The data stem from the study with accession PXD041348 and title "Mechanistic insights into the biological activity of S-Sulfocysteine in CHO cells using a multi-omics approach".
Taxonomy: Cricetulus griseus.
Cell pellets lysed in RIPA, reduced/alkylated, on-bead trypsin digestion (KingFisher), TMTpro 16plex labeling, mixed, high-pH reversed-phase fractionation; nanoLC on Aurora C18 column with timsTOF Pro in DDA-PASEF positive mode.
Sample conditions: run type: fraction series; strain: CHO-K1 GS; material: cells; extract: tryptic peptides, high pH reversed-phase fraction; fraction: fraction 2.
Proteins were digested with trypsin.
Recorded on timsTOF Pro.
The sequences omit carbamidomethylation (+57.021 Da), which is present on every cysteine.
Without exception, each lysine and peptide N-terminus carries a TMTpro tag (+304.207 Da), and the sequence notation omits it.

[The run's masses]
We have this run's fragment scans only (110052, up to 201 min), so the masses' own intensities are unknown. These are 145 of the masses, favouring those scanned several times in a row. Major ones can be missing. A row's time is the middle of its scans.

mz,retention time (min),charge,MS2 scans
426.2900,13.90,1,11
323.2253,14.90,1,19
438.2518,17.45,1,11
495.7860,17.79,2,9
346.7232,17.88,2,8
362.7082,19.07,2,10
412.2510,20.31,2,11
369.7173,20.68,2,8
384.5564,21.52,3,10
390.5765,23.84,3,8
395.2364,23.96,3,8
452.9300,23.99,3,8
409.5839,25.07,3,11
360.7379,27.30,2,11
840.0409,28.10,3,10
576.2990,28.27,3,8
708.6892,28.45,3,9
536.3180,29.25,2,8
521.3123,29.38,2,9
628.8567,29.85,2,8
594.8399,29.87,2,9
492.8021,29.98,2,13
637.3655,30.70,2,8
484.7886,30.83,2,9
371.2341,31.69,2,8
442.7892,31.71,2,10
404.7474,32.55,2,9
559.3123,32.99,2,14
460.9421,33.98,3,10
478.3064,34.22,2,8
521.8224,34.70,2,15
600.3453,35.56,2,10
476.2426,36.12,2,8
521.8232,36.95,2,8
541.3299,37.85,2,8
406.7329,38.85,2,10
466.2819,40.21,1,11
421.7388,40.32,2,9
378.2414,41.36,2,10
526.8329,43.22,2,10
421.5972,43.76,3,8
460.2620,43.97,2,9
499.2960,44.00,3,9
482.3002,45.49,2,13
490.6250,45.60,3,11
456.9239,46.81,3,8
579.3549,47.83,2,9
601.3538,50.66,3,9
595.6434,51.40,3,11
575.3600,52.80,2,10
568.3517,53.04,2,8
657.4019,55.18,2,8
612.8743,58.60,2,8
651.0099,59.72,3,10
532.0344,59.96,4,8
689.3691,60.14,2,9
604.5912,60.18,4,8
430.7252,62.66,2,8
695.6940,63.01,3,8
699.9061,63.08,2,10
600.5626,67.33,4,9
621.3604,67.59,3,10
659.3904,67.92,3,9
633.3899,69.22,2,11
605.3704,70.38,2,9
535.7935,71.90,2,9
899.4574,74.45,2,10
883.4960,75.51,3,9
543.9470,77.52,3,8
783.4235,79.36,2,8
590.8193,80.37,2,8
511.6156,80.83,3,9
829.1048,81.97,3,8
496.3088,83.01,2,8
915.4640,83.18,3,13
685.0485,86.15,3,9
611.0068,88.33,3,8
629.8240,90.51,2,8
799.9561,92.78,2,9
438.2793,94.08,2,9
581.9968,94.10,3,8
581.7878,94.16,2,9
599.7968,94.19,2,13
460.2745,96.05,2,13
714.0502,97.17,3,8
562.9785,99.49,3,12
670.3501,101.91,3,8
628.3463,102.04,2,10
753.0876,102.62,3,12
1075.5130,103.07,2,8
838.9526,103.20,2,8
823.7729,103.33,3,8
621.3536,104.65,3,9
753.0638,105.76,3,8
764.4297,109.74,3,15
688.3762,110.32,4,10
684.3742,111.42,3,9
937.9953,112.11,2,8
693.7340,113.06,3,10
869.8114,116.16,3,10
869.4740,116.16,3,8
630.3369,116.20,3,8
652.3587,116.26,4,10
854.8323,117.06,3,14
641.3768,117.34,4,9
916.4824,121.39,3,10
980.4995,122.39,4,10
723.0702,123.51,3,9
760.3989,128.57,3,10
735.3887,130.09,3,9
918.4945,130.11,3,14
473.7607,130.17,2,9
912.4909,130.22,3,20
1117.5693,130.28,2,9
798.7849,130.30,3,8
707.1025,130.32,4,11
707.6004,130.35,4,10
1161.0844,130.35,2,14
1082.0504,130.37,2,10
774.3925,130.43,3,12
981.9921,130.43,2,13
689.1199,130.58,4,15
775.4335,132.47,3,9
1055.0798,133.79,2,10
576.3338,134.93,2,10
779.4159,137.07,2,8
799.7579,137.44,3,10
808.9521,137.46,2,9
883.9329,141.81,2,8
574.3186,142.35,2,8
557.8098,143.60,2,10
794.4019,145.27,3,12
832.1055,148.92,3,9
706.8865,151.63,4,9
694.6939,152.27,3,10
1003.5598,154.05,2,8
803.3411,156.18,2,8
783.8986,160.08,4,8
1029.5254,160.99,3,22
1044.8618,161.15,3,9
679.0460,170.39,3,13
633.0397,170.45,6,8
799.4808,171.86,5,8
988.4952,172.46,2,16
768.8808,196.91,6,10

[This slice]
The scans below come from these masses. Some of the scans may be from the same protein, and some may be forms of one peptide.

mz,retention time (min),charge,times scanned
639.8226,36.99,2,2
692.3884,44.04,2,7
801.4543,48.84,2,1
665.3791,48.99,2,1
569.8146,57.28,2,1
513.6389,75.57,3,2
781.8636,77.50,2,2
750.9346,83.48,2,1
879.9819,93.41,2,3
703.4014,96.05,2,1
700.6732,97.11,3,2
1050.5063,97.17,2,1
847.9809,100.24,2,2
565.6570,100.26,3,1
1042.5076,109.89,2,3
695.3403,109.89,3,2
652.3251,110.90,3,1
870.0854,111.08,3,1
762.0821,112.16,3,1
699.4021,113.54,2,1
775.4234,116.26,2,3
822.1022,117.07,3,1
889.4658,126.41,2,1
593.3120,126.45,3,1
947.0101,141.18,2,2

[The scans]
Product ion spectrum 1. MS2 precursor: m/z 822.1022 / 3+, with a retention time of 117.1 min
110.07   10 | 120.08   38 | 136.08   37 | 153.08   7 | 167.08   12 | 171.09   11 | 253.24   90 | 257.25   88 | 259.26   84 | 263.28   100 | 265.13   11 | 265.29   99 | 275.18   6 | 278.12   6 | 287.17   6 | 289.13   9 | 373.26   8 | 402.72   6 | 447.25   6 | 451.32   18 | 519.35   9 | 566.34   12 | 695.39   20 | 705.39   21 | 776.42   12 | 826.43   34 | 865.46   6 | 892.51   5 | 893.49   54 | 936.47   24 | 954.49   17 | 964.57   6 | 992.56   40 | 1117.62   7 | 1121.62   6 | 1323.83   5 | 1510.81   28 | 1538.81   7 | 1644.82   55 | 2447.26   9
ID: TLSTDAVQYNLQMEDK (prob. 99%)
Protein: Fibronectin type-III domain-containing protein 3A (Fndc3a, A0A8C2MMY6)
Fragment ions: 451.32: y1 +K, 566.34: y2 +D, 695.39: y3 +E, 826.43: y4 +M, 954.49: y5 +Q, 519.35: b2 +TL, 893.49: b6, 992.56: b7 +V, 1510.81: b11, 136.08: Imm-Y

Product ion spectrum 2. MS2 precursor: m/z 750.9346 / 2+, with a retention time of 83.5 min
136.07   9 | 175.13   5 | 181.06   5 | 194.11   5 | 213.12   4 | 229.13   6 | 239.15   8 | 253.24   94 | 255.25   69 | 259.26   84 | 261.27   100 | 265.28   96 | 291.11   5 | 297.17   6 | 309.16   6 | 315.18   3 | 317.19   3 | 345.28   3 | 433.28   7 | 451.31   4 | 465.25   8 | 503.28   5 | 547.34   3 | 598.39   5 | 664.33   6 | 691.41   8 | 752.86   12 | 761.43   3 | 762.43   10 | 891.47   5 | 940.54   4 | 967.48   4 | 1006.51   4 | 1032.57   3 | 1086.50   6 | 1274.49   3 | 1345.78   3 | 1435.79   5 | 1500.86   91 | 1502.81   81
ID: CIITEEK (prob. 90%)
Protein: Vam6/Vps39-like protein isoform X3 (Vps39, A0A9J7JSB3)
Fragment ions: 451.31: y1 +K, 465.25: b1 +C, 691.41: b3 +II, 1500.86: precursor

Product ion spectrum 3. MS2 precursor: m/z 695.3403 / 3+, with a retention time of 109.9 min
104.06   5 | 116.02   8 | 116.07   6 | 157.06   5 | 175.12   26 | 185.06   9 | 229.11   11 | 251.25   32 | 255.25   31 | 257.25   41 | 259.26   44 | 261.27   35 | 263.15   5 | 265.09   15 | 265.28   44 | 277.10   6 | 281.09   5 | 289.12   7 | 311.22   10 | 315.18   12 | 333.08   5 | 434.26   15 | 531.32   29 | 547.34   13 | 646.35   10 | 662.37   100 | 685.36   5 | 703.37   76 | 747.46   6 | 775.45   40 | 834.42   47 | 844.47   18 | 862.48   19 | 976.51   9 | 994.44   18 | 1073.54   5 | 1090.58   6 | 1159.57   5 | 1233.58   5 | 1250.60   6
ID: ELDLSNNCMGDSGVLR (prob. 99%)
Protein: Ribonuclease inhibitor (Rnh1, A0A061IDQ0)
Fragment ions: 175.12: y1 +R, 531.32: y5, 646.35: y6 +D, 703.37: y7 +G, 834.42: y8 +M, 994.44: y9 +C, 434.26: b1 +E, 547.34: b2 +L, 662.37: b3 +D, 775.45: b4 +L, 862.48: b5 +S, 1090.58: b7 +NN, 1250.60: b8 +C, 685.36: y7-18, 844.47: b5-18, 1073.54: b7-17, 1233.58: b8-17, 747.46: a4, 104.06: Imm-M

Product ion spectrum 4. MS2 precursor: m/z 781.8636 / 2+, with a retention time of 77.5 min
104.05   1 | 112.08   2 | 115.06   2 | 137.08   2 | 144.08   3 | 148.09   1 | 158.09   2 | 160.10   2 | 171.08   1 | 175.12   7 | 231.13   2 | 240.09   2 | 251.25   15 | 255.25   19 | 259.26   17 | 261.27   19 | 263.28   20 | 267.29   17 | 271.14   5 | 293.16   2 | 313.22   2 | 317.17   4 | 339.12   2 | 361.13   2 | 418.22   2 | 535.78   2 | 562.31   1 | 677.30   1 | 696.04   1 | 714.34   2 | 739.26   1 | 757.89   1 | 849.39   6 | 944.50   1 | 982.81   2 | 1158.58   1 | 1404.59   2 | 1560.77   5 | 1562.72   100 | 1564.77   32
ID: YMDQSSEGWR (prob. 90%)
Protein: Deoxyribonuclease-2-alpha (Dnase2, G3HCX3)
Fragment ions: 175.12: y1 +R, 418.22: y3 +GW, 849.39: y7, 714.34: b3 +YMD, 1562.72: precursor, 104.05: Imm-M

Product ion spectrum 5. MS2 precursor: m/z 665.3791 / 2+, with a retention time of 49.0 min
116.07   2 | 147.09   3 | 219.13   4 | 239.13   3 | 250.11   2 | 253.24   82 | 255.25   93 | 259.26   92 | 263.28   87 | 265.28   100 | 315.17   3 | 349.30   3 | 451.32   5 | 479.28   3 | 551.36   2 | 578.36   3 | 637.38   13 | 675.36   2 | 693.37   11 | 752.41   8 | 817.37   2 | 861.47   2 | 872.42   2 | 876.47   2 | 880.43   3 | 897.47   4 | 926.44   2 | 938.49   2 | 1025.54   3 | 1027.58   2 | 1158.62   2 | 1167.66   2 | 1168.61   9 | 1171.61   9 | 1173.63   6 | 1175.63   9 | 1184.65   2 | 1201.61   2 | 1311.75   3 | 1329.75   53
ID: SSVDGEK (prob. 90%)
Protein: Protein YIPF (H671_xg20401, A0A061HXZ7)
Fragment ions: 451.32: y1 +K, 637.38: y3 +GE, 752.41: y4 +D, 938.49: y6 +SV, 479.28: b2 +SS, 693.37: b4 +VD, 675.36: b4-18, 1329.75: precursor

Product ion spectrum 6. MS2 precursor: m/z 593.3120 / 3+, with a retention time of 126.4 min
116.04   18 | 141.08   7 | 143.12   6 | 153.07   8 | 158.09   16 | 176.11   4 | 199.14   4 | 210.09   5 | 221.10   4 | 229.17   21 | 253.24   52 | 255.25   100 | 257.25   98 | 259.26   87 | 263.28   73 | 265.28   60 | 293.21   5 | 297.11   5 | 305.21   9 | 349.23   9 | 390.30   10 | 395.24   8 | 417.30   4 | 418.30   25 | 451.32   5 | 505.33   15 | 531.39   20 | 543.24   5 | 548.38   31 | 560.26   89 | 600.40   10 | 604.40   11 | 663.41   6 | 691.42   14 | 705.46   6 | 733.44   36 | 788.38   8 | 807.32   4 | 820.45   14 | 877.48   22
ID: LLCEGLLDPQCR (prob. 99%)
Protein: Ribonuclease inhibitor (Rnh1, A0A061IDQ0)
Fragment ions: 560.26: y4, 788.38: y6 +LD, 418.30: b1 +L, 531.39: b2 +L, 691.42: b3 +C, 820.45: b4 +E, 877.48: b5 +G, 158.09: y1-17, 390.30: a1, 663.41: a3

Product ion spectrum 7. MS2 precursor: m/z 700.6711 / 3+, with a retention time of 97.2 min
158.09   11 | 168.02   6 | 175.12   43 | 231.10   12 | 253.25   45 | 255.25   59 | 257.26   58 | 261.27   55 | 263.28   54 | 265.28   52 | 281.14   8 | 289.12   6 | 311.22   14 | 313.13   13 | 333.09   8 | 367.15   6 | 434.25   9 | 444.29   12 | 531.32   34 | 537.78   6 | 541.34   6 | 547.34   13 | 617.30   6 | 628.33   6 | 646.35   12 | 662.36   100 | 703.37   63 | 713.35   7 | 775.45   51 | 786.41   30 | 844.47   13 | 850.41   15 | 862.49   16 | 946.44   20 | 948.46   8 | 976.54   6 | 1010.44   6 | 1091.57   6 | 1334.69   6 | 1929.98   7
Relative to scan 3, this peptide measures about 15.99 Da heavier. Shared peaks include that scan's b2, b3, b4, b5, y1, y5, y6 and y7. Shifted by that mass: that scan's y8 to 850.41, y9 to 1010.44.
ID: ELDLSNNCM[Oxidation]GDSGVLR (prob. 99%)
Protein: Ribonuclease inhibitor (Rnh1, A0A061IDQ0)
Fragment ions: 175.12: y1 +R, 444.29: y4 +GVL, 531.32: y5 +S, 646.35: y6 +D, 703.37: y7 +G, 850.41: y8 +M[Oxidation], 1010.44: y9 +C, 434.25: b1 +E, 547.34: b2 +L, 662.36: b3 +D, 775.45: b4 +L, 862.49: b5 +S, 976.54: b6 +N, 158.09: y1-17, 628.33: y6-18, 786.41: y8-64, 946.44: y9-64, 844.47: b5-18

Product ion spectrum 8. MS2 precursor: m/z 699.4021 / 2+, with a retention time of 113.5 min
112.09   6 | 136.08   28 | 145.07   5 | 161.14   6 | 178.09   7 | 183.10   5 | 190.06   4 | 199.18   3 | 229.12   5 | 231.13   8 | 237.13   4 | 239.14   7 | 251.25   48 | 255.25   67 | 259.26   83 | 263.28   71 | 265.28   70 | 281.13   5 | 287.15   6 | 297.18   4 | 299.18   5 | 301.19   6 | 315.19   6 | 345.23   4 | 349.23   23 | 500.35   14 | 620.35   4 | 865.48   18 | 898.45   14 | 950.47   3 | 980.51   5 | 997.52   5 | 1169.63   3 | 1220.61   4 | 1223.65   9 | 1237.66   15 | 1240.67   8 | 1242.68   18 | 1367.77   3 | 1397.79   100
ID: IDSYDVIIR (prob. 90%)
Protein: Type 2 lactosamine alpha-2,3-sialyltransferase (St3gal6, A0A9J7JP86)
Fragment ions: 500.35: y4, 865.48: y7 +SYD, 980.51: y8 +D, 620.35: b3 +IDS, 898.45: b5 +YD, 997.52: b6 +V, 1397.79: precursor, 112.09: Imm-R-17, 136.08: Imm-Y

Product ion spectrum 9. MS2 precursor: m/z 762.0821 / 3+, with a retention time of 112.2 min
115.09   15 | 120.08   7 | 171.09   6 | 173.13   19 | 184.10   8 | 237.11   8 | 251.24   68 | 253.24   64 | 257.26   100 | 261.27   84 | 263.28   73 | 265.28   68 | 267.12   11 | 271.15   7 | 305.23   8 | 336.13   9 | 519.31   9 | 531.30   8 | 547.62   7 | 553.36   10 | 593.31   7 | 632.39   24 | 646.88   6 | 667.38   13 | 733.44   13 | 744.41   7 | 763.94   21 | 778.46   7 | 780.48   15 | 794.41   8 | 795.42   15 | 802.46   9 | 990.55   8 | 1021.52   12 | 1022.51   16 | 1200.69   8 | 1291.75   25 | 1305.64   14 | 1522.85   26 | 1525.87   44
ID: DVITCEPQGSLIDTK (prob. 90%)
Protein: Mediator of RNA polymerase II transcription subunit 12 isoform X10 (Med12, A0A9J7GJC6)
Fragment ions: 667.38: y3 +DTK, 780.48: y4 +I, 519.31: b2 +DV, 632.39: b3 +I, 733.44: b4 +T, 1022.51: b6 +CE

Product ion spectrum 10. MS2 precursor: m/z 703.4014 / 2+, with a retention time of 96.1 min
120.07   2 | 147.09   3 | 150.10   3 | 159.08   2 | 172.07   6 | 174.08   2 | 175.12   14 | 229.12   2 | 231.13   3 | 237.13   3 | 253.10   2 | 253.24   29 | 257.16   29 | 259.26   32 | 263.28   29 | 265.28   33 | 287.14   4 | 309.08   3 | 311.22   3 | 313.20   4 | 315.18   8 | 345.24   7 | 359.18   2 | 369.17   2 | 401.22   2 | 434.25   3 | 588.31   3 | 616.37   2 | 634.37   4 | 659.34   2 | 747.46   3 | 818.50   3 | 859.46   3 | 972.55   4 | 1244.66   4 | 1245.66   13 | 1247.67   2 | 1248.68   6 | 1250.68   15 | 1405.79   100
ID: ELSLAGNELR (prob. 90%)
Protein: Ribonuclease inhibitor (Rnh1, A0A061IDQ0)
Fragment ions: 175.12: y1 +R, 588.31: y5, 659.34: y6 +A, 859.46: y8 +SL, 972.55: y9 +L, 434.25: b1 +E, 634.37: b3 +LS, 747.46: b4 +L, 818.50: b5 +A, 616.37: b3-18, 1405.79: precursor

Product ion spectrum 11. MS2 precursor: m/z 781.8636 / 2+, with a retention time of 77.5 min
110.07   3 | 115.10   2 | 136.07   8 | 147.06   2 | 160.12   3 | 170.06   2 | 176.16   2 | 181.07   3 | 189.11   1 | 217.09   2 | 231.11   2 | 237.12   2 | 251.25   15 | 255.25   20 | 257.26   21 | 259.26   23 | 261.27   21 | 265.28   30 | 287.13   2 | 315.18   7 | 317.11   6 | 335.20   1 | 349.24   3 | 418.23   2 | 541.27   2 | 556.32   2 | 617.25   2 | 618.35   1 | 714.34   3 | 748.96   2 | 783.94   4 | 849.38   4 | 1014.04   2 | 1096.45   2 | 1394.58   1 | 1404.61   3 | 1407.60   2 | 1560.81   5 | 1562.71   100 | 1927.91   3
The same precursor as scan 4 and at about the same time. The peaks in common include scan 4's b3, y3 and y7.
ID: YMDQSSEGWR (prob. 60%) or another sequence or form (prob. 40%)
Protein: Deoxyribonuclease-2-alpha (Dnase2, G3HCX3), if the peptide is right
Fragment ions: 418.23: y3 +GWR, 849.38: y7, 714.34: b3 +YMD, 1562.71: precursor, 136.07: Imm-Y

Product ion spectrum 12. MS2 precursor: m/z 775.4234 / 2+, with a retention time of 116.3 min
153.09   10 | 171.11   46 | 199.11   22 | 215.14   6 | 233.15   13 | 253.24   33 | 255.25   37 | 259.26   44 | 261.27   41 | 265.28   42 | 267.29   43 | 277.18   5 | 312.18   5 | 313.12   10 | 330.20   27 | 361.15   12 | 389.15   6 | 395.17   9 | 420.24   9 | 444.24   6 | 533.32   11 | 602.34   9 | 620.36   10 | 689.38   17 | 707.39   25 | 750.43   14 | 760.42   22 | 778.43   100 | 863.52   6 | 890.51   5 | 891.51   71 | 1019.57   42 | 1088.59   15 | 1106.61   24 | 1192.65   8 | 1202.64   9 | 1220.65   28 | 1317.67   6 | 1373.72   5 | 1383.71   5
ID: DISSAIQSNPTL (prob. 99%)
Protein: Ribonuclease inhibitor (Rnh1, A0A061IDQ0)
Fragment ions: 233.15: y2 +TL, 330.20: y3 +P, 444.24: y4 +N, 420.24: b1 +D, 533.32: b2 +I, 620.36: b3 +S, 707.39: b4 +S, 778.43: b5 +A, 891.51: b6 +I, 1019.57: b7 +Q, 1106.61: b8 +S, 1220.65: b9 +N, 215.14: y2-18, 689.38: b4-18, 760.42: b5-18, 1088.59: b8-18, 1202.64: b9-18, 750.43: a5, 863.52: a6, 1192.65: a9, 171.11: internal PT-28, 199.11: internal PT

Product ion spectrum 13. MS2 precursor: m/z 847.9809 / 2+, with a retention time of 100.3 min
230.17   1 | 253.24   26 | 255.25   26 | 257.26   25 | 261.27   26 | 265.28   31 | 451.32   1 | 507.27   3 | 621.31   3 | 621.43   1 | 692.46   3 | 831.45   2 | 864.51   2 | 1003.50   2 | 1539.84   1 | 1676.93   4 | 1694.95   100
ID: SDNPLGDAGLK (prob. 90%)
Protein: Ribonuclease inhibitor (Rnh1, A0A061IDQ0)
Fragment ions: 451.32: y1 +K, 621.43: y3 +GL, 692.46: y4 +A, 864.51: y6 +GD, 507.27: b2 +SD, 621.31: b3 +N, 831.45: b5 +PL, 1003.50: b7 +GD, 1694.95: precursor

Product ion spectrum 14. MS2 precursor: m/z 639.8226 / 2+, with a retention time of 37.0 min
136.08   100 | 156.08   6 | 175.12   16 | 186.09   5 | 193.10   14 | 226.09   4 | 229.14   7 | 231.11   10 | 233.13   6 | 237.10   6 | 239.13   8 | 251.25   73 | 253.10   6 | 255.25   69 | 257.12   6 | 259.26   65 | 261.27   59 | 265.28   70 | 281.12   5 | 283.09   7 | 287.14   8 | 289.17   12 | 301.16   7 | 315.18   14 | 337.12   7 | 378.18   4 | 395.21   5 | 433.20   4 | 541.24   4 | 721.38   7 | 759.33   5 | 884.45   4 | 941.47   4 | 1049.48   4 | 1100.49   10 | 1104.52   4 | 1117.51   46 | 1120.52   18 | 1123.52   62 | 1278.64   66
ID: SQGGSYGYR (prob. 99%)
Protein: Cold-inducible RNA-binding protein (CIRBP, P60826)
Fragment ions: 175.12: y1 +R, 759.33: y7, 721.38: b5, 884.45: b6 +Y, 941.47: b7 +G, 1104.52: b8 +Y, 378.18: y3-17, 541.24: y4-17, 1278.64: precursor, 136.08: Imm-Y

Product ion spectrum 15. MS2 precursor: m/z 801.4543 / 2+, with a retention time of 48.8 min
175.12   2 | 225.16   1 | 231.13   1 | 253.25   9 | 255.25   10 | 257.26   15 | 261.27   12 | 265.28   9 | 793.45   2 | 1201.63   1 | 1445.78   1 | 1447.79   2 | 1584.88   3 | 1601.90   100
ID: QQQQQQQILR (prob. 60%) or another sequence or form (prob. 40%)
Protein: Mediator of RNA polymerase II transcription subunit 12 isoform X10 (Med12, A0A9J7GJC6), if the peptide is right
Fragment ions: 175.12: y1 +R, 1201.63: b7, 1601.90: precursor

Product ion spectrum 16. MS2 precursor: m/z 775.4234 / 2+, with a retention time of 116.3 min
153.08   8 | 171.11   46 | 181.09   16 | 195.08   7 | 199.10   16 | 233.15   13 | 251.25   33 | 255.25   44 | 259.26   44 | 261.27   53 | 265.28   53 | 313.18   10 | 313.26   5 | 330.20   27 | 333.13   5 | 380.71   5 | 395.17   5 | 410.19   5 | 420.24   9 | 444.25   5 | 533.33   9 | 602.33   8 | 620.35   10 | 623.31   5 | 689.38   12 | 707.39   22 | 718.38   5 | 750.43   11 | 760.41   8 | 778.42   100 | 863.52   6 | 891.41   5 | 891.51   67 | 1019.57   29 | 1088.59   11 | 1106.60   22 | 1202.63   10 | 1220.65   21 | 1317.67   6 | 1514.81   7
The same precursor as scan 12 and at about the same time. The peaks in common include scan 12's b5, b6, b7, b8, b9, y2, y3 and y4.
ID: DISSAIQSNPTL (prob. 99%)
Protein: Ribonuclease inhibitor (Rnh1, A0A061IDQ0)
Fragment ions: 233.15: y2 +TL, 330.20: y3 +P, 444.25: y4 +N, 420.24: b1 +D, 533.33: b2 +I, 620.35: b3 +S, 707.39: b4 +S, 778.42: b5 +A, 891.51: b6 +I, 1019.57: b7 +Q, 1106.60: b8 +S, 1220.65: b9 +N, 689.38: b4-18, 760.41: b5-18, 1088.59: b8-18, 1202.63: b9-18, 750.43: a5, 863.52: a6

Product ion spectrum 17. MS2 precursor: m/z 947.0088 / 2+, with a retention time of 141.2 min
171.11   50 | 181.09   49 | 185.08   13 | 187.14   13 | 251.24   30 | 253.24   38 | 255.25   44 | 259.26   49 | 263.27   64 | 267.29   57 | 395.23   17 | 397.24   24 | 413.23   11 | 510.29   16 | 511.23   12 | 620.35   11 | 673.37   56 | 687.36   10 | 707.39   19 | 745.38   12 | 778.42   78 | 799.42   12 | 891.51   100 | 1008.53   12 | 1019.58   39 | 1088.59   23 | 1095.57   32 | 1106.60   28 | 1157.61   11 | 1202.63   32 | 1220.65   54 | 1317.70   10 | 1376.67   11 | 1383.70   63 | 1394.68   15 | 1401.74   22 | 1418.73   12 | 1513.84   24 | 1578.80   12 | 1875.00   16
Relative to scan 12, this peptide measures about 343.17 Da heavier. The peaks in common include that scan's b3, b4, b5, b6, b7, b8 and b9. Shifted by that mass: scan 12's y3 to 673.37 (y6 here).
ID: DISSAIQSNPTLTEL (prob. 99%)
Protein: Ribonuclease inhibitor (Rnh1, A0A061IDQ0)
Fragment ions: 673.37: y6, 620.35: b3 +DIS, 707.39: b4 +S, 778.42: b5 +A, 891.51: b6 +I, 1019.58: b7 +Q, 1106.60: b8 +S, 1220.65: b9 +N, 1317.70: b10 +P, 1418.73: b11 +T, 1088.59: b8-18, 1202.63: b9-18, 1401.74: b11-17, 1513.84: b12-18

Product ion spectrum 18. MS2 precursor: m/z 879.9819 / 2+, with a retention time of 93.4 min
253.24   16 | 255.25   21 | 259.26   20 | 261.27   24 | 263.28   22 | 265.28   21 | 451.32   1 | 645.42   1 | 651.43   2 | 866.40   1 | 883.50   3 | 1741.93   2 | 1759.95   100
ID: DSACQLESLK (prob. 90%)
Protein: Ribonuclease inhibitor (Rnh1, A0A061IDQ0)
Fragment ions: 451.32: y1 +K, 651.43: y3 +SL, 866.40: b5

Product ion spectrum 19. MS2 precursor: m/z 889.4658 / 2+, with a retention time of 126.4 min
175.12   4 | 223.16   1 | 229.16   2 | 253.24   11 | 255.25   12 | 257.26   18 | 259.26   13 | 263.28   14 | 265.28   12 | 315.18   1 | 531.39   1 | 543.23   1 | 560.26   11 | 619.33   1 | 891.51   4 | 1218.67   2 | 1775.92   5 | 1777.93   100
ID: LLCEGLLDPQCR (prob. 90%)
Protein: Ribonuclease inhibitor (Rnh1, A0A061IDQ0)
Fragment ions: 175.12: y1 +R, 560.26: y4 +PQC, 531.39: b2 +LL, 1218.67: b8, 543.23: y4-17, 1777.93: precursor

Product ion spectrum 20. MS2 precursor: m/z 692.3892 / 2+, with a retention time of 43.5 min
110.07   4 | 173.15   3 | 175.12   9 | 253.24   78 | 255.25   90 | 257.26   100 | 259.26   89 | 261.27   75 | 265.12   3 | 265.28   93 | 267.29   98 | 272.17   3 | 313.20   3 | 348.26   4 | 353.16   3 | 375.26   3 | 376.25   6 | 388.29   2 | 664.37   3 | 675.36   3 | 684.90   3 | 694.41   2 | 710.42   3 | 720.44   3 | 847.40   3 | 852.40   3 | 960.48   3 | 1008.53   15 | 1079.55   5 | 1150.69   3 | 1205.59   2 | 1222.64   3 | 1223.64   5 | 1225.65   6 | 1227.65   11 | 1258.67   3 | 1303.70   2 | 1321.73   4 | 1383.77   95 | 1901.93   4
ID: APSDNGSK (prob. 55%) or another sequence or form (prob. 45%)
Protein: Fibronectin type-III domain-containing protein 3A (Fndc3a, A0A8C2MMY6), if the peptide is right
Fragment ions: 1008.53: y7, 376.25: b1 +A, 675.36: b4 +PSD, 348.26: a1, 1383.77: precursor

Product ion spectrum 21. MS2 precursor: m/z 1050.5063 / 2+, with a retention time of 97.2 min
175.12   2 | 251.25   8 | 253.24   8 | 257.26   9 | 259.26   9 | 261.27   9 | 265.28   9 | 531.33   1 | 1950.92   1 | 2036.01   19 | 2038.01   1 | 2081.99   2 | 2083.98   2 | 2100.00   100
ID: ELDLSNNCM[Oxidation]GDSGVLR (prob. 60%) or another sequence or form (prob. 40%)
Protein: Ribonuclease inhibitor (Rnh1, A0A061IDQ0), if the peptide is right
Fragment ions: 175.12: y1 +R, 531.33: y5, 2100.00: precursor

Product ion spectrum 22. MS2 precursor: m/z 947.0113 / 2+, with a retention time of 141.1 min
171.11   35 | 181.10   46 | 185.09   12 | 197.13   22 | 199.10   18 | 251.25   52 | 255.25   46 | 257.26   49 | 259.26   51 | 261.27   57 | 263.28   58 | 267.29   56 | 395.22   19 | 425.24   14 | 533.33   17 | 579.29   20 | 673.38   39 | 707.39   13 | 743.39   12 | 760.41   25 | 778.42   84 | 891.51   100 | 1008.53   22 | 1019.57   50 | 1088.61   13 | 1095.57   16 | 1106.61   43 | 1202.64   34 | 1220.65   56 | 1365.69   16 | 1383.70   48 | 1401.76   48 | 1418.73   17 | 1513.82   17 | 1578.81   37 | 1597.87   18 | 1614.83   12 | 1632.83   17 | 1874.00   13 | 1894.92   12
Same precursor as scan 17 and at about the same time. Recurring here: scan 17's b4, b5, b6, b7, b8, b9, b11 and y6.
ID: DISSAIQSNPTLTEL (prob. 99%)
Protein: Ribonuclease inhibitor (Rnh1, A0A061IDQ0)
Fragment ions: 673.38: y6, 533.33: b2 +DI, 707.39: b4 +SS, 778.42: b5 +A, 891.51: b6 +I, 1019.57: b7 +Q, 1106.61: b8 +S, 1220.65: b9 +N, 1418.73: b11 +PT, 760.41: b5-18, 1088.61: b8-18, 1202.64: b9-18, 1513.82: b12-18

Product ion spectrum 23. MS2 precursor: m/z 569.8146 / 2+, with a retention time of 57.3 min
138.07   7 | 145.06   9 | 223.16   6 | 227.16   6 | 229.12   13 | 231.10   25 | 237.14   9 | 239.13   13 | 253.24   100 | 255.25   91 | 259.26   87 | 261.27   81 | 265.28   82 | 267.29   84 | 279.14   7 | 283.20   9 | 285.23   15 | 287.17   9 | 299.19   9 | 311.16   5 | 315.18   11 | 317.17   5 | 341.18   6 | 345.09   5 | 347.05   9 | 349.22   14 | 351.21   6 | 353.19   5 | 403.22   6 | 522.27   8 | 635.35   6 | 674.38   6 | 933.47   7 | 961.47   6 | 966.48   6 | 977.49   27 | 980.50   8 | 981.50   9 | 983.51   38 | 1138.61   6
ID: CGLTEVR (prob. 40%) or another sequence or form (prob. 60%)
Protein: Ribonuclease inhibitor (Rnh1, A0A061IDQ0), if the peptide is right
Fragment ions: 674.38: y6, 522.27: b2 +CG, 635.35: b3 +L

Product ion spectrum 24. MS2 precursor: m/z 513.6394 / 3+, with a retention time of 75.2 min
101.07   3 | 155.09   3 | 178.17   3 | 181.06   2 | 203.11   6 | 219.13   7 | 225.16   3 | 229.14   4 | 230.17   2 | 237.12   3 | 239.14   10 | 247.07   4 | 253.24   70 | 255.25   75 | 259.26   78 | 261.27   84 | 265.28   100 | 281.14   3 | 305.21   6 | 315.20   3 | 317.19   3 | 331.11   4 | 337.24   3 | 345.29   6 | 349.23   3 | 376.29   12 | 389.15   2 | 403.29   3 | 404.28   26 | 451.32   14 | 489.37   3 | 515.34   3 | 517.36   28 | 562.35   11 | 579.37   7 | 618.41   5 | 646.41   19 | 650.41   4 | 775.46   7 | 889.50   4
ID: VLEENAQK (prob. 99%)
Protein: Vam6/Vps39-like protein isoform X3 (Vps39, A0A9J7JSB3)
Fragment ions: 451.32: y1 +K, 579.37: y2 +Q, 650.41: y3 +A, 404.28: b1 +V, 517.36: b2 +L, 646.41: b3 +E, 775.46: b4 +E, 889.50: b5 +N, 562.35: y2-17, 317.19: y3-17(2+), 376.29: a1, 489.37: a2, 618.41: a3, 101.07: Imm-Q, 305.21: cleaved tag

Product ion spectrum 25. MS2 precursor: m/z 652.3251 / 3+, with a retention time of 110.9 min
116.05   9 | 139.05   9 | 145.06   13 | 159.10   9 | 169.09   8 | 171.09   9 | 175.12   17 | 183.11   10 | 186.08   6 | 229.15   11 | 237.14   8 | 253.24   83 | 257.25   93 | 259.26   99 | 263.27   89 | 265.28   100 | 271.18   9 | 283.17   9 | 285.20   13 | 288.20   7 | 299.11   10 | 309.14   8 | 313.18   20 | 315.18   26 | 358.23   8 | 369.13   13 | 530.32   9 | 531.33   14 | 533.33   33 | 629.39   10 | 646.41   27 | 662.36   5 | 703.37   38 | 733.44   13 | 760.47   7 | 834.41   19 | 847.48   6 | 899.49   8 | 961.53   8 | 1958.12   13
Against scan 3, this peptide measures about 129.05 Da lighter. The peaks in common include that scan's y1, y5, y7 and y8. Moved by the same mass: that scan's b3 to 533.33 (b2 here), b4 to 646.41 (b3 here), b5 to 733.44 (b4 here), b7 to 961.53 (b6 here).
ID: LDLSNNCMGDSGVLR (prob. 99%)
Protein: Ribonuclease inhibitor (Rnh1, A0A061IDQ0)
Fragment ions: 175.12: y1 +R, 288.20: y2 +L, 531.33: y5 +SGV, 703.37: y7 +GD, 834.41: y8 +M, 533.33: b2 +LD, 646.41: b3 +L, 733.44: b4 +S, 847.48: b5 +N, 961.53: b6 +N, 271.18: y2-17

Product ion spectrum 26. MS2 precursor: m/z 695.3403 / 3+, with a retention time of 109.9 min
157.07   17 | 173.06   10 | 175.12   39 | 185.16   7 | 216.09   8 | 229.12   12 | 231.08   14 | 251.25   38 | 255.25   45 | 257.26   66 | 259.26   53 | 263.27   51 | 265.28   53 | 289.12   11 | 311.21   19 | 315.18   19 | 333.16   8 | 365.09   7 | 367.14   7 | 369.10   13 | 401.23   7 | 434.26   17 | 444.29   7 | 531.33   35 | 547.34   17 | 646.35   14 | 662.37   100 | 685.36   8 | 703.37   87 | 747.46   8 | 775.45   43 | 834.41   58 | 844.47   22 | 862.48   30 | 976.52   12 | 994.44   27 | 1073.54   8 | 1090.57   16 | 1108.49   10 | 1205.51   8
Same precursor as scan 3 and at about the same time. Shared peaks include that scan's b5, b7, y1, y5, y6, y7, y8 and y9.
ID: ELDLSNNCMGDSGVLR (prob. 99%)
Protein: Ribonuclease inhibitor (Rnh1, A0A061IDQ0)
Fragment ions: 175.12: y1 +R, 444.29: y4 +GVL, 531.33: y5 +S, 646.35: y6 +D, 703.37: y7 +G, 834.41: y8 +M, 994.44: y9 +C, 1108.49: y10 +N, 434.26: b1 +E, 547.34: b2 +L, 662.37: b3 +D, 775.45: b4 +L, 862.48: b5 +S, 976.52: b6 +N, 1090.57: b7 +N, 685.36: y7-18, 1205.51: y11-17, 844.47: b5-18, 1073.54: b7-17, 747.46: a4, 229.12: internal LD

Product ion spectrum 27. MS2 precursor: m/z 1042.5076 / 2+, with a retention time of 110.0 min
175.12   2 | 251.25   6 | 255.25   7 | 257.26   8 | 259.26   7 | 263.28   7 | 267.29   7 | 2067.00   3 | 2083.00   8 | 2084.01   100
ID: ELDLSNNCMGDSGVLR (prob. 60%) or another sequence or form (prob. 40%)
Protein: Ribonuclease inhibitor (Rnh1, A0A061IDQ0), if the peptide is right
Fragment ions: 175.12: y1 +R, 2084.01: precursor

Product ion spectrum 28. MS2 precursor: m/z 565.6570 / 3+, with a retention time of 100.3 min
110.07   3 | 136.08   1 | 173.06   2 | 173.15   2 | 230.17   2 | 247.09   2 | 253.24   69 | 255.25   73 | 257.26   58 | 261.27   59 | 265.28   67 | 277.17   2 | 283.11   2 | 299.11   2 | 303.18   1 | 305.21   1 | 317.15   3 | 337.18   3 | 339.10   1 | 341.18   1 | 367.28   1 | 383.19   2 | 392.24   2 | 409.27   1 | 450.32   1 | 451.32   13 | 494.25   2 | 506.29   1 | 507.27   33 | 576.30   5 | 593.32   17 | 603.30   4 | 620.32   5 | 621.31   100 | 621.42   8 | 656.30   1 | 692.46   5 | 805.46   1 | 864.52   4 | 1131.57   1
Same neutral mass as scan 13, at another charge and at about the same time. The peaks in common include that scan's b2, b3, y1, y3, y4 and y6.
ID: SDNPLGDAGLK (prob. 99%)
Protein: Ribonuclease inhibitor (Rnh1, A0A061IDQ0)
Fragment ions: 451.32: y1 +K, 621.42: y3 +GL, 692.46: y4 +A, 864.52: y6 +GD, 392.24: b1 +S, 507.27: b2 +D, 621.31: b3 +N, 1131.57: b9, 603.30: b3-18, 593.32: a3, 383.19: internal PLGD, 305.21: cleaved tag

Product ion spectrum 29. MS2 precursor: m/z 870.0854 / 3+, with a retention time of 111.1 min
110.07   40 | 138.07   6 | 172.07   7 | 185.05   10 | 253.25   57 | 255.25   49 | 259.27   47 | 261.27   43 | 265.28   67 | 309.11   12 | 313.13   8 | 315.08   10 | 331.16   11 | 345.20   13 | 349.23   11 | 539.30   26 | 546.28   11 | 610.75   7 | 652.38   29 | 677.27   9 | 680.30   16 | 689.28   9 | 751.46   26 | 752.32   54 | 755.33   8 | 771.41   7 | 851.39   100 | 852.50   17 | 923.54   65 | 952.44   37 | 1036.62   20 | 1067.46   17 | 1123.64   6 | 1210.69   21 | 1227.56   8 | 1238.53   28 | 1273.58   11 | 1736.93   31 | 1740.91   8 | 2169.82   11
ID: GDCDVTDNGCSSLATVLLHNR (prob. 99%)
Protein: Ribonuclease inhibitor (Rnh1, A0A061IDQ0)
Fragment ions: 539.30: y4, 652.38: y5 +L, 751.46: y6 +V, 852.50: y7 +T, 923.54: y8 +A, 1036.62: y9 +L, 1123.64: y10 +S, 1210.69: y11 +S, 771.41: y14(2+) +NGC, 752.32: b4, 851.39: b5 +V, 952.44: b6 +T, 1067.46: b7 +D, 1238.53: b9 +NG, 172.07: internal NG, 110.07: Imm-H

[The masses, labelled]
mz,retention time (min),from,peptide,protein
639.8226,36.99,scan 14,SQGGSYGYR,CIRBP
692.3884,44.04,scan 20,APSDNGSK (uncertain),"Fndc3a, if the peptide is right"
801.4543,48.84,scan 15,QQQQQQQILR (uncertain),"Med12, if the peptide is right"
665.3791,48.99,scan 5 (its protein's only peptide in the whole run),SSVDGEK,Protein YIPF (A0A061HXZ7) (rests on one peptide)
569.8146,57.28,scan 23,CGLTEVR (only a guess),"Rnh1, if the peptide is right"
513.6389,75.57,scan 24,VLEENAQK,Vps39
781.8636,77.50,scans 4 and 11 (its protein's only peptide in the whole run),YMDQSSEGWR,Dnase2 (rests on one peptide)
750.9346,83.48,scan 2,CIITEEK,Vps39
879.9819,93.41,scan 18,DSACQLESLK,Rnh1
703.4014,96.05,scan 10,ELSLAGNELR,Rnh1
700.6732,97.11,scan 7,ELDLSNNCM[Oxidation]GDSGVLR,Rnh1
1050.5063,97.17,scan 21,ELDLSNNCM[Oxidation]GDSGVLR (uncertain),"Rnh1, if the peptide is right"
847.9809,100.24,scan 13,SDNPLGDAGLK,Rnh1
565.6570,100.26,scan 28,SDNPLGDAGLK,Rnh1
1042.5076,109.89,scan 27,ELDLSNNCMGDSGVLR (uncertain),"Rnh1, if the peptide is right"
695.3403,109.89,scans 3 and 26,ELDLSNNCMGDSGVLR,Rnh1
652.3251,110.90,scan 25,LDLSNNCMGDSGVLR,Rnh1
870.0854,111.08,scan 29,GDCDVTDNGCSSLATVLLHNR,Rnh1
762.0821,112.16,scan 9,DVITCEPQGSLIDTK,Med12
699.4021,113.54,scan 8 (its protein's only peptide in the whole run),IDSYDVIIR,St3gal6 (rests on one peptide)
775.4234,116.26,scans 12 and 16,DISSAIQSNPTL,Rnh1
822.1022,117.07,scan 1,TLSTDAVQYNLQMEDK,Fndc3a
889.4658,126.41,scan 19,LLCEGLLDPQCR,Rnh1
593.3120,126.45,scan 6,LLCEGLLDPQCR,Rnh1
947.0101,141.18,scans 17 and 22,DISSAIQSNPTLTEL,Rnh1

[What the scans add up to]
- Scans 2 and 24: 2 peptides of Vam6/Vps39-like protein isoform X3 (Vps39, A0A9J7JSB3). These scans cover residues 832-839 and 869-875 of its 911 residues.
- Scans 3, 6, 7, 10, 12, 13, 16, 17, 18, 19, 22, 25, 26, 28 and 29: 9 peptides of Ribonuclease inhibitor (Rnh1, A0A061IDQ0). These scans cover residues 80-94, 154-176, 229-238, 321-330, 411-431 and 435-450 of its 494 residues. Scans 21, 23 and 27 may belong here too.